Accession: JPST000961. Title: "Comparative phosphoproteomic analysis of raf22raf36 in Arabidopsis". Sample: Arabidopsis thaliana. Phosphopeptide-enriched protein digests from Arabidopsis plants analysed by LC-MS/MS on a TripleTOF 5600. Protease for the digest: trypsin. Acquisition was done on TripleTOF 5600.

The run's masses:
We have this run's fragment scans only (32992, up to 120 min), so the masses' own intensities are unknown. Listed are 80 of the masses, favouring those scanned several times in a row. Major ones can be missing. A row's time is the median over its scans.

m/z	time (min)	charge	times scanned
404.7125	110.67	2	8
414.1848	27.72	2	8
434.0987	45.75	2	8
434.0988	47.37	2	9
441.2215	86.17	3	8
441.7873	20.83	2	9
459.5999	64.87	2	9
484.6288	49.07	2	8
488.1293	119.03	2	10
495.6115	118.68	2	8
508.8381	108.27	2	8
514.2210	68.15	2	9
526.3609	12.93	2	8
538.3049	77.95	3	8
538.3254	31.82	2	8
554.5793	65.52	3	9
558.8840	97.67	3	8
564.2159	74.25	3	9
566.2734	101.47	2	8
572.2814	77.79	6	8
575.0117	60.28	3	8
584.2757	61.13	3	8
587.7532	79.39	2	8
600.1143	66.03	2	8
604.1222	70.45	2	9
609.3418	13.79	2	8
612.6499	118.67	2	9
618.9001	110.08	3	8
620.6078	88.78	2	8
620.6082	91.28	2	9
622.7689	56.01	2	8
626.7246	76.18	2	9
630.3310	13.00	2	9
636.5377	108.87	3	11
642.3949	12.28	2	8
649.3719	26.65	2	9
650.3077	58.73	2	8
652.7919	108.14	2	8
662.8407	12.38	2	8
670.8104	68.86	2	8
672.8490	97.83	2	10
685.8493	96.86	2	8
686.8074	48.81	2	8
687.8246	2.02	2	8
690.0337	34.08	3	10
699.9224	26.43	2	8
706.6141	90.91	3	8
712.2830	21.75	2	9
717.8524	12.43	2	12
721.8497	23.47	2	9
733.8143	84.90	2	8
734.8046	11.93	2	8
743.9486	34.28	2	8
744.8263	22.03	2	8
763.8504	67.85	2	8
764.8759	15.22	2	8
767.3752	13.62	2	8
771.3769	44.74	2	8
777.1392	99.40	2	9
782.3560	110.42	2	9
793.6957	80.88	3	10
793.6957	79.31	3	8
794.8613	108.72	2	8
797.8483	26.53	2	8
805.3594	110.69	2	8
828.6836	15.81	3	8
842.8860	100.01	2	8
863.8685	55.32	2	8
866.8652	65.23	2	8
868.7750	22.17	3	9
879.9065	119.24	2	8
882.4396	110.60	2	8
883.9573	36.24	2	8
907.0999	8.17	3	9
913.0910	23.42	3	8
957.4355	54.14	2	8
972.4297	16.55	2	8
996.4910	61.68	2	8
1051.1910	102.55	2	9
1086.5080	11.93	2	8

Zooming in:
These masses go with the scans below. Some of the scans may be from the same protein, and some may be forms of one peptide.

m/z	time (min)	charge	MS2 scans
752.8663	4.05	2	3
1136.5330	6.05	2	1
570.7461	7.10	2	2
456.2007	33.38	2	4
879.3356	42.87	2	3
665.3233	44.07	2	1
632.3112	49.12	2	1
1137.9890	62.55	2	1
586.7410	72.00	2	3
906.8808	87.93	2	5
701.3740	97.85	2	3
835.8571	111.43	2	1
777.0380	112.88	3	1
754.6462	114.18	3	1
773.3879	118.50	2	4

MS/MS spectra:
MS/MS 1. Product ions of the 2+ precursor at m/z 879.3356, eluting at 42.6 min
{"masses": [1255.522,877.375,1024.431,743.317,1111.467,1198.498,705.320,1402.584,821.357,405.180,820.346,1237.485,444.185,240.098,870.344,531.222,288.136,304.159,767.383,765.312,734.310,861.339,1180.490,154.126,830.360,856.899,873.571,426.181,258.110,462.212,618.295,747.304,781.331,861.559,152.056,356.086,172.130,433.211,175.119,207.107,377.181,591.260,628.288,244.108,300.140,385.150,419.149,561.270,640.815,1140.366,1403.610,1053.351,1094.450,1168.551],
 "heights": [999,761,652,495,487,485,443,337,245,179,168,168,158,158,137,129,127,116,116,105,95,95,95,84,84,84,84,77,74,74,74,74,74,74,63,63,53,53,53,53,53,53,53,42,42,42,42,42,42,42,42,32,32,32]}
Putative peptide: SS(ph)TFGSSFGDSGQEER - 40% / SST(ph)FGSSFGDSGQEER - 30% / S(ph)STFGSSFGDSGQEER - 25%
Protein: Eukaryotic translation initiation factor 4B1 (EIF4B1, Q9LIN5)
Peaks accounted for (top candidate): 175.119 = y1 | 258.110 = b3-H3PO4 | 304.159 = y2 | 356.086 = b3 | 405.180 = b4-H3PO4 | 433.211 = y3 | 561.270 = y4 | 618.295 = y5 | 705.320 = y6 | 743.317 = y14-H2O++ | 820.346 = y7 | 830.360 = parent-H3PO4++ | 870.344 = parent-H2O++ | 877.375 = y8 | 1024.431 = y9 | 1053.351 = b10 | 1094.450 = y10-NH3 | 1111.467 = y10 | 1140.366 = b11 | 1180.490 = y11-H2O | 1198.498 = y11 | 1237.485 = y12-H2O | 1255.522 = y12 | 1402.584 = y13

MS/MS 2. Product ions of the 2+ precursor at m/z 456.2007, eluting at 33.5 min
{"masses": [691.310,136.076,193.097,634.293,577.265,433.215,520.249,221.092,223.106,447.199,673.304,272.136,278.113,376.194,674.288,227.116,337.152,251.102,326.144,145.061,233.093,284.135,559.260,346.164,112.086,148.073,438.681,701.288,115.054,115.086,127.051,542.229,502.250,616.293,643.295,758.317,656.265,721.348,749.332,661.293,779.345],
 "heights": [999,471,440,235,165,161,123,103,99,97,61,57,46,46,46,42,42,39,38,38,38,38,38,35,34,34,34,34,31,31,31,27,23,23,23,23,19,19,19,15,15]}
Putative peptide: GYGSGGGSGGR - 50% / GYGGSGGSGGR - 5%
Protein: Keratin, type II cytoskeletal 2 epidermal (KRT2, P35908, Homo sapiens) (or a close relative), a common contaminant, if the peptide is right
Peaks accounted for (top candidate): 112.086 = R-NH3 immonium | 127.051 = internal GS-H2O | 136.076 = Y immonium | 145.061 = internal GS | 193.097 = a2 | 221.092 = b2 | 272.136 = y3-NH3 | 278.113 = b3 | 337.152 = y9-H2O++ | 346.164 = y9++ | 376.194 = y4 | 433.215 = y5 | 447.199 = parent-H2O++ | 634.293 = y8 | 673.304 = y9-H2O | 674.288 = y9-NH3 | 691.310 = y9

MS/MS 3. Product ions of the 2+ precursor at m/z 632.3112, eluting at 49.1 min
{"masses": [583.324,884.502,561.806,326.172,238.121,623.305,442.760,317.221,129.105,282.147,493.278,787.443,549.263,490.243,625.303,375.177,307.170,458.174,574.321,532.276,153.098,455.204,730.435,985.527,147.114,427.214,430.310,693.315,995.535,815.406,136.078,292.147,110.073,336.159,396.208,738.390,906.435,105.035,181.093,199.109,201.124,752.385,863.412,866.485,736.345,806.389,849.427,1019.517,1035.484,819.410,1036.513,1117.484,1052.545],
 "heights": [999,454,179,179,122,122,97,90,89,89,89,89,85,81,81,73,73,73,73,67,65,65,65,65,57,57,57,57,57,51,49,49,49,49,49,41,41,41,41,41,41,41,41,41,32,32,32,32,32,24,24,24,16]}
Putative peptide: T(ph)PTPGHYLGLK - 65% / TPT(ph)PGHYLGLK - 35%
Protein: hypothetical protein (AT9943_LOCUS17619, A0A7G2F675)
Peaks accounted for (top candidate): 110.073 = H immonium | 136.078 = Y immonium | 147.114 = y1 | 199.109 = internal PT | 282.147 = b3-H3PO4 | 317.221 = y3 | 430.310 = y4 | 442.760 = y8++ | 455.204 = internal PGHY | 490.243 = internal PTPGH | 493.278 = y9++ | 583.324 = parent-H3PO4++ | 623.305 = parent-H2O++ | 730.435 = y6 | 736.345 = b7-H3PO4 | 787.443 = y7 | 849.427 = b8-H3PO4 | 884.502 = y8 | 906.435 = b9-H3PO4 | 1019.517 = b10-H3PO4

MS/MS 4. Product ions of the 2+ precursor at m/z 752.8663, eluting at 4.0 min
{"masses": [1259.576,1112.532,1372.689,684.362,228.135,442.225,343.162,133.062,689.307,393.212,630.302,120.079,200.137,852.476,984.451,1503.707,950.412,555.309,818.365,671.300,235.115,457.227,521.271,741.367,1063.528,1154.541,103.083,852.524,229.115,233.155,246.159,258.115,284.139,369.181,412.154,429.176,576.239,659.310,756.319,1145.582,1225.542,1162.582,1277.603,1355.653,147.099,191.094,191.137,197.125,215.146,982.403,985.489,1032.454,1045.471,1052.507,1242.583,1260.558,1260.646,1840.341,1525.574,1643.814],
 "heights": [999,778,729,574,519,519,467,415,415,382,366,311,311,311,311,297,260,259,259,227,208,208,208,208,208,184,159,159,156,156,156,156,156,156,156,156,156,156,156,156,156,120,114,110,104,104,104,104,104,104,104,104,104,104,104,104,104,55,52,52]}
Putative peptide: unknown

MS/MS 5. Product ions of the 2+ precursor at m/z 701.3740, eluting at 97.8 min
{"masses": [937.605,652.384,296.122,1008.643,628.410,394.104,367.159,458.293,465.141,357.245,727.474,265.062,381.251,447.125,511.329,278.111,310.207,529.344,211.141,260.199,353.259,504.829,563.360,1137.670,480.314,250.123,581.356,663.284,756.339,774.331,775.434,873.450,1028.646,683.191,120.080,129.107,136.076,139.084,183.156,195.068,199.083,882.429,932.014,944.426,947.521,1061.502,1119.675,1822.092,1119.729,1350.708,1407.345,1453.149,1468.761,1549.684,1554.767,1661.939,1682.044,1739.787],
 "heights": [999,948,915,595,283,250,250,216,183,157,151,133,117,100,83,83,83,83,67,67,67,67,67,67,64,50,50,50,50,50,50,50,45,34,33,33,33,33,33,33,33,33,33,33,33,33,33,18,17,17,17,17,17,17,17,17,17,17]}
Putative peptide: S(ph)PEAPLVVATPLK - 99%
Protein: Uncharacterized protein (C24_LOCUS13173, A0A5S9XDM0)
Peaks accounted for: 260.199 = y2 | 265.062 = b2 | 296.122 = b3-H3PO4 | 357.245 = y3 | 367.159 = b4-H3PO4 | 381.251 = internal APLV | 394.104 = b3 | 447.125 = b4-H2O | 458.293 = y4 | 465.141 = b4 | 504.829 = y10++ | 511.329 = y5-H2O | 529.344 = y5 | 628.410 = y6 | 652.384 = parent-H3PO4++ | 727.474 = y7 | 756.339 = b7-H2O | 774.331 = b7 | 775.434 = b8-H3PO4 | 937.605 = y9 | 947.521 = b10-H3PO4 | 1008.643 = y10 | 1119.675 = y11-H2O | 1137.670 = y11

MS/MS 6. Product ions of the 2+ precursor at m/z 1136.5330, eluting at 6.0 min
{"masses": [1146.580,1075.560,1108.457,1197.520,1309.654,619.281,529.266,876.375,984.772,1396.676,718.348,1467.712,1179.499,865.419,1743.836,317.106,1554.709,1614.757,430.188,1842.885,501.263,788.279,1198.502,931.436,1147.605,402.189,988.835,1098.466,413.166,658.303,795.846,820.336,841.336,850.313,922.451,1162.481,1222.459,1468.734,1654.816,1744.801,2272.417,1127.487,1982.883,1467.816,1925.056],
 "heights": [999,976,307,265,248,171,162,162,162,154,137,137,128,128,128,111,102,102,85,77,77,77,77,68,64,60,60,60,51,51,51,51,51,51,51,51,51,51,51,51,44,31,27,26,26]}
Putative peptide: NSDIVEM(ox)ASYAPLFVNTNDR - 99%
Protein: Alpha-L-arabinofuranosidase 1 (ASD1, Q9SG80)
Peaks accounted for: 317.106 = b3 | 413.166 = b4-NH3 | 430.188 = b4 | 501.263 = a5 | 529.266 = b5 | 619.281 = y5 | 658.303 = b6 | 718.348 = y6 | 865.419 = y7 | 876.375 = b8 | 1075.560 = y9 | 1108.457 = b10-H2O | 1146.580 = y10 | 1179.499 = b11-H2O | 1197.520 = b11 | 1309.654 = y11 | 1396.676 = y12 | 1467.712 = y13 | 1554.709 = b14 | 1614.757 = y14 | 1842.885 = y16 | 1982.883 = b18

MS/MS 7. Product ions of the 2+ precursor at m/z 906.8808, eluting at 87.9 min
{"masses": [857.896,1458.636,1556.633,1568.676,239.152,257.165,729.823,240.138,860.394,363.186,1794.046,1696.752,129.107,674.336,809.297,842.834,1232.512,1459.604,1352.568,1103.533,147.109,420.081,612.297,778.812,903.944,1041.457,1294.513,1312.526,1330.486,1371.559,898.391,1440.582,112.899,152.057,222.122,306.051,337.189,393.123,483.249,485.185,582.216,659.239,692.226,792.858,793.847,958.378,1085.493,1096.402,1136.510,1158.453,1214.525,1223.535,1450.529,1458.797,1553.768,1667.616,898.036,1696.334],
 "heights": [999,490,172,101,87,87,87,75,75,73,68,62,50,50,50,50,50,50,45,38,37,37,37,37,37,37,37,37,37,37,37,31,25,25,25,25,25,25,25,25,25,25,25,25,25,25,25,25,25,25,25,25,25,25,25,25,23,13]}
Putative peptide: KQPEEENGELS(ph)ESEK - 95%
Protein: WEB family protein At5g16730, chloroplastic (At5g16730, Q9LFE4)
Peaks accounted for: 239.152 = b2-H2O | 240.138 = b2-NH3 | 257.165 = b2 | 337.189 = b3-NH3 | 363.186 = y3 | 483.249 = b4 | 485.185 = internal PEEE | 612.297 = b5 | 659.239 = y5 | 674.336 = y6-H3PO4 | 729.823 = y13-H3PO4++ | 778.812 = y13++ | 793.847 = y14-H3PO4++ | 842.834 = y14++ | 857.896 = parent-H3PO4++ | 860.394 = y8-H3PO4 | 958.378 = y8 | 1041.457 = b9 | 1136.510 = b10-H2O | 1223.535 = b11-H3PO4 | 1232.512 = y11-H3PO4 | 1330.486 = y11 | 1458.636 = y13-H3PO4 | 1568.676 = b14-H3PO4 | 1667.616 = y14-NH3

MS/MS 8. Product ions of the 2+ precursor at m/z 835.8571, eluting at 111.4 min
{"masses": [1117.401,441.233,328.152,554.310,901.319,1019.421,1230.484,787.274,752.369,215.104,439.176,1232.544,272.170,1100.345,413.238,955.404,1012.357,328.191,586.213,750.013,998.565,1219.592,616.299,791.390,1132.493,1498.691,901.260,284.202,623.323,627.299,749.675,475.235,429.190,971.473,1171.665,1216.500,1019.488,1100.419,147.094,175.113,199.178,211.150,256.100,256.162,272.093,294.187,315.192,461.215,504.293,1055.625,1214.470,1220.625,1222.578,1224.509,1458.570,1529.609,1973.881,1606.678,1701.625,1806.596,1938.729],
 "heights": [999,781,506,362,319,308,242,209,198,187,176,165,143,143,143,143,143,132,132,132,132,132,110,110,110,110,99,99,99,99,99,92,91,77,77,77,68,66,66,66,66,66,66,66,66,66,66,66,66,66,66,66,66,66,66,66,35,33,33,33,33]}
Putative peptide: (ac)-AVDLLSENSNM(ox)S(ph)PR - 98%
Protein: hypothetical protein (AN1_LOCUS5715, A0A654EN57)
Peaks accounted for: 215.104 = internal VD | 272.170 = y2 | 328.152 = b3 | 413.238 = a4 | 439.176 = y3 | 441.233 = b4 | 554.310 = b5 | 586.213 = y4 | 752.369 = b7-H2O | 787.274 = y6 | 901.319 = y7 | 971.473 = b9 | 1012.357 = y8-H2O | 1019.421 = y9-H3PO4 | 1117.401 = y9 | 1132.493 = y10-H3PO4 | 1230.484 = y10 | 1232.544 = b11 | 1458.570 = y12

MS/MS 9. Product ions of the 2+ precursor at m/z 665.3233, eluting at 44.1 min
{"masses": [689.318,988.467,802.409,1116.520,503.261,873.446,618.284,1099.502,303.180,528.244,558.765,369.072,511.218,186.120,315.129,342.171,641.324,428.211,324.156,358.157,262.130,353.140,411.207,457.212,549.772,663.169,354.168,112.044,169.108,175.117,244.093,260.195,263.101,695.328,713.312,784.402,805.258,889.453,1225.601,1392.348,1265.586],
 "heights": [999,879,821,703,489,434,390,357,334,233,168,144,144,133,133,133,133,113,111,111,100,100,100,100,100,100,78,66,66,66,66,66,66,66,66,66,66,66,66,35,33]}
Putative peptide: NVQDAIADAEQR - 99%
Protein: Keratin, type II cytoskeletal 2 epidermal (KRT2, P35908, Homo sapiens) (or a close relative), a common contaminant
Peaks accounted for: 175.117 = y1 | 244.093 = internal QD | 303.180 = y2 | 315.129 = internal QDA | 342.171 = b3 | 428.211 = internal QDAI | 457.212 = b4 | 503.261 = y4 | 511.218 = b5-NH3 | 528.244 = b5 | 549.772 = y10-H2O++ | 558.765 = y10++ | 618.284 = y5 | 641.324 = b6 | 689.318 = y6 | 695.328 = b7-NH3 | 784.402 = y7-H2O | 802.409 = y7 | 873.446 = y8 | 988.467 = y9 | 1099.502 = y10-NH3 | 1116.520 = y10

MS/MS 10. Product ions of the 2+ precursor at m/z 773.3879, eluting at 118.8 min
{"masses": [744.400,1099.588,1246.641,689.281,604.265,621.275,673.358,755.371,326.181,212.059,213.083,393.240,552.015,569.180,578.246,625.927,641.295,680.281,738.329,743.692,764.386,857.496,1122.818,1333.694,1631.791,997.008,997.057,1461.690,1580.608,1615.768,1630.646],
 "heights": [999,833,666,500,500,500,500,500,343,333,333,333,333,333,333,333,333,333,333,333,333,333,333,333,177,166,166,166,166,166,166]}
Putative peptide: DPSFNQLAEQLQR - 99%
Protein: Ankyrin repeat domain-containing protein 2B (AKR2B, Q29Q26)
Peaks accounted for: 213.083 = b2 | 673.358 = y5 | 689.281 = b6 | 744.400 = y6 | 764.386 = parent-H2O++ | 857.496 = y7 | 1099.588 = y9 | 1246.641 = y10 | 1333.694 = y11

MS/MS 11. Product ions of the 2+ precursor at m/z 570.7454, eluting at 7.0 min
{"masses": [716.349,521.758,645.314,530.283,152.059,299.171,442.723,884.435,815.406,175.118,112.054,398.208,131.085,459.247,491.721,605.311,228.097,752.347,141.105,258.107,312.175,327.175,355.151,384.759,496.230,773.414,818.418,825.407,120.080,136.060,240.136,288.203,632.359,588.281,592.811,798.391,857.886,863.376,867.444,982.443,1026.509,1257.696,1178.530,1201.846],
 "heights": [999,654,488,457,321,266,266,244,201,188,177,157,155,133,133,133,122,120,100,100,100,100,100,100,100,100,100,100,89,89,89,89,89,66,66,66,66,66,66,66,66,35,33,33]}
Putative peptide: SAS(ph)VADAFHR - 98%
Protein: Protein OBERON 4 (OBE4, Q84TI3)
Peaks accounted for: 120.080 = F immonium | 175.118 = y1 | 228.097 = b3-H3PO4 | 258.107 = internal ADA | 312.175 = y2 | 398.208 = b5-H3PO4 | 442.723 = y8-H3PO4++ | 459.247 = y3 | 521.758 = parent-H3PO4++ | 530.283 = y4 | 645.314 = y5 | 716.349 = y6 | 798.391 = y7-NH3 | 815.406 = y7 | 884.435 = y8-H3PO4

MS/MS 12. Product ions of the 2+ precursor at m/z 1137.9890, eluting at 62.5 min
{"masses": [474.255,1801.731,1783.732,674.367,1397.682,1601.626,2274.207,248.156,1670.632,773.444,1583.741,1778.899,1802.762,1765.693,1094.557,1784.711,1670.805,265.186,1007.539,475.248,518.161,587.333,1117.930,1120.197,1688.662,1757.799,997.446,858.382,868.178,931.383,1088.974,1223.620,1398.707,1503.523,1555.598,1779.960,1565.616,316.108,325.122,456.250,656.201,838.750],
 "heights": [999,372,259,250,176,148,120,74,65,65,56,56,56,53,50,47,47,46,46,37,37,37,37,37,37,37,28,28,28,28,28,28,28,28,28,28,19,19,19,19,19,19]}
Putative peptide: GEEDSSSGESSESSFVSIPETK - 99%
Protein: SufE-like protein 1, chloroplastic/mitochondrial (SUFE1, Q84W65)
Peaks accounted for: 248.156 = y2 | 316.108 = b3 | 456.250 = y4-H2O | 474.255 = y4 | 587.333 = y5 | 674.367 = y6 | 773.444 = y7 | 1007.539 = y9 | 1094.557 = y10 | 1223.620 = y11 | 1397.682 = y13 | 1583.741 = y15 | 1601.626 = b16 | 1670.632 = b17-H2O | 1670.805 = y16 | 1688.662 = b17 | 1757.799 = y17 | 1783.732 = b18-H2O | 1801.731 = b18

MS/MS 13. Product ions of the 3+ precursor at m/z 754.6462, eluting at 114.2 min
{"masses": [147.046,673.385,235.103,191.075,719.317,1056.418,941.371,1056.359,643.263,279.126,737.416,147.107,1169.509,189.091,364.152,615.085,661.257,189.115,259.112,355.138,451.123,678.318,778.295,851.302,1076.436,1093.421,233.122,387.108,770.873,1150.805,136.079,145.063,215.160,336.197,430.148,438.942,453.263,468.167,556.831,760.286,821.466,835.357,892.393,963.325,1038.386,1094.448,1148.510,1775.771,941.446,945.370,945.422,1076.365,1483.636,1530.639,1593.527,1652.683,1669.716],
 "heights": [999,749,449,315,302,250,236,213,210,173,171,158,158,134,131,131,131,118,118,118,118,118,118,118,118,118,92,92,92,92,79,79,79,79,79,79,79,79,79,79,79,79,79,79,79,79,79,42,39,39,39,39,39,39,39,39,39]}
Putative peptide: DNEAYEEELLDYEEEDEK - 90%
Protein: DEAD-box ATP-dependent RNA helicase 56 (RH56, Q9LFN6)
Peaks accounted for: 760.286 = y6-H2O | 778.295 = y6 | 835.357 = y13++ | 851.302 = b7 | 941.371 = y7 | 963.325 = b8-NH3 | 1038.386 = y8-H2O | 1056.418 = y8 | 1093.421 = b9 | 1652.683 = y13-NH3 | 1669.716 = y13

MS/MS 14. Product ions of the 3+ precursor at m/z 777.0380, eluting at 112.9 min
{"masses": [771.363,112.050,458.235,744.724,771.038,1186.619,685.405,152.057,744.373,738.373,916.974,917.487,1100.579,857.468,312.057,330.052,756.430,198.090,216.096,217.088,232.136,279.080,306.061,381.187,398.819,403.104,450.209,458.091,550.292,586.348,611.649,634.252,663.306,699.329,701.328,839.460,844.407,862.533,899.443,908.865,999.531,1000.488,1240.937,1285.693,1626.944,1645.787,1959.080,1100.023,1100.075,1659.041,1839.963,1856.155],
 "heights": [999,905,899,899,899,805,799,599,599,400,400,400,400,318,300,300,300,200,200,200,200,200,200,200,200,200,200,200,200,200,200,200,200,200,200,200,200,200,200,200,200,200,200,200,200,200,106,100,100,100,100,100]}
Putative peptide: ESLS(ph)PGQQHVSQNTAVKPEGR - 85% / ES(ph)LSPGQQHVSQNTAVKPEGR - 15%
Protein: C-terminal binding protein AN (AN, O23702)
Peaks accounted for (top candidate): 216.096 = internal SQ | 232.136 = y2 | 458.235 = y4 | 550.292 = y10++ | 685.405 = y6 | 744.373 = parent-H3PO4+++ | 756.430 = y7 | 771.038 = parent-H2O+++ | 771.363 = parent-NH3+++ | 839.460 = y8-H2O | 857.468 = y8 | 916.974 = y17++ | 1000.488 = y18++ | 1186.619 = y11 | 1285.693 = y12 | 1645.787 = b16-H3PO4

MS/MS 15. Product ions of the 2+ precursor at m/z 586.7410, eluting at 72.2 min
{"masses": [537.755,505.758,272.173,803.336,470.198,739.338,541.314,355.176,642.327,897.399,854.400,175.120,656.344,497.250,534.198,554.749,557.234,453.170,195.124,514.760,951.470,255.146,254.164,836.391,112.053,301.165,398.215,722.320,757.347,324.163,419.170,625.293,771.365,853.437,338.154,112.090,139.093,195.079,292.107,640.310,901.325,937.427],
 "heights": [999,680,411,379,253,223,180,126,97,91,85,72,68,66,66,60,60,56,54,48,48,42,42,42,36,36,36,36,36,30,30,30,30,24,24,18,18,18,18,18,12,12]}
Putative peptide: RM(ox)DDSLS(ph)PR - 90% / RM(ox)DDS(ph)LSPR - 5%
Protein: Serine/arginine-rich splicing factor RS2Z33 (RS2Z33, Q8VYA5)
Peaks accounted for (top candidate): 175.120 = y1 | 254.164 = y2-H2O | 255.146 = y2-NH3 | 272.173 = y2 | 355.176 = b3-CH4SO | 419.170 = b3 | 470.198 = b4-CH4SO | 534.198 = b4 | 537.755 = parent-H3PO4++ | 541.314 = y5-H3PO4 | 557.234 = b5-CH4SO | 656.344 = y6-H3PO4 | 771.365 = y7-H3PO4 | 803.336 = b7-H3PO4 | 901.325 = b7

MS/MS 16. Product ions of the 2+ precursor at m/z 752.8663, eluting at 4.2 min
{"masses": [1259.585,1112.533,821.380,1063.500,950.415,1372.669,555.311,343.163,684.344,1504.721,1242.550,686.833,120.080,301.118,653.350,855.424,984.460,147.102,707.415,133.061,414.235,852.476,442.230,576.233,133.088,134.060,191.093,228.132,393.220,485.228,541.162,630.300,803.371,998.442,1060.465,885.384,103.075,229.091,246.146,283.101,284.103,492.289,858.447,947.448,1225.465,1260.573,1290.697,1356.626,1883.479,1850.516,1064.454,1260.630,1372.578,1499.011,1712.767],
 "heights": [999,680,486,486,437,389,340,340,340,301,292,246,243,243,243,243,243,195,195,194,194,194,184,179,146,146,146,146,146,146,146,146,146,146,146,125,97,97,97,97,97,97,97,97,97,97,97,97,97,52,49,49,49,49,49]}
Putative peptide: LNVDLEAAKMAESN - 45%
Protein: WEB family protein At5g16730, chloroplastic (At5g16730, Q9LFE4), if the peptide is right
Peaks accounted for: 133.061 = y1 | 228.132 = b2 | 414.235 = a4 | 442.230 = b4 | 555.311 = b5 | 630.300 = y12-H2O++ | 684.344 = b6 | 686.833 = b13++ | 803.371 = y8-H2O | 821.380 = y8 | 950.415 = y9 | 1063.500 = y10 | 1259.585 = y12-H2O | 1260.573 = y12-NH3 | 1372.669 = b13 | 1504.721 = parent

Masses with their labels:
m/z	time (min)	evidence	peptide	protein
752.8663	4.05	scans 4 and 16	LNVDLEAAKMAESN (only a guess)	At5g16730, if the peptide is right
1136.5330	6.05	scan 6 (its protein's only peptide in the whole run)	NSDIVEM(ox)ASYAPLFVNTNDR	ASD1 (rests on one peptide)
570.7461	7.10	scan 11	SAS(ph)VADAFHR	OBE4
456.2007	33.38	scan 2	GYGSGGGSGGR (uncertain)	KRT2 of Homo sapiens (or a close relative), a contaminant, if the peptide is right
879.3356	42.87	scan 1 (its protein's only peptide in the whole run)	SS(ph)TFGSSFGDSGQEER (site uncertain)	EIF4B1 (rests on one peptide)
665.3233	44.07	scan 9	NVQDAIADAEQR	KRT2 of Homo sapiens (or a close relative), a contaminant
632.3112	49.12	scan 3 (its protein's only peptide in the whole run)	T(ph)PTPGHYLGLK (site uncertain)	hypothetical protein (A0A7G2F675) (rests on one peptide)
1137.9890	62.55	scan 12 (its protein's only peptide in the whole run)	GEEDSSSGESSESSFVSIPETK	SUFE1 (rests on one peptide)
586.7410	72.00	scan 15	RM(ox)DDSLS(ph)PR (site uncertain)	RS2Z33
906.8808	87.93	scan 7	KQPEEENGELS(ph)ESEK	At5g16730
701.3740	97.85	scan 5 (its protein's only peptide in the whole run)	S(ph)PEAPLVVATPLK	Uncharacterized protein (A0A5S9XDM0) (rests on one peptide)
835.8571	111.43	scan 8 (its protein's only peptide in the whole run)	(ac)-AVDLLSENSNM(ox)S(ph)PR	hypothetical protein (A0A654EN57) (rests on one peptide)
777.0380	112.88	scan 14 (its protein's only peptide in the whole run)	ESLS(ph)PGQQHVSQNTAVKPEGR (site uncertain)	AN (rests on one peptide)
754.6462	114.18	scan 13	DNEAYEEELLDYEEEDEK	RH56
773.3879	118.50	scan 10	DPSFNQLAEQLQR	AKR2B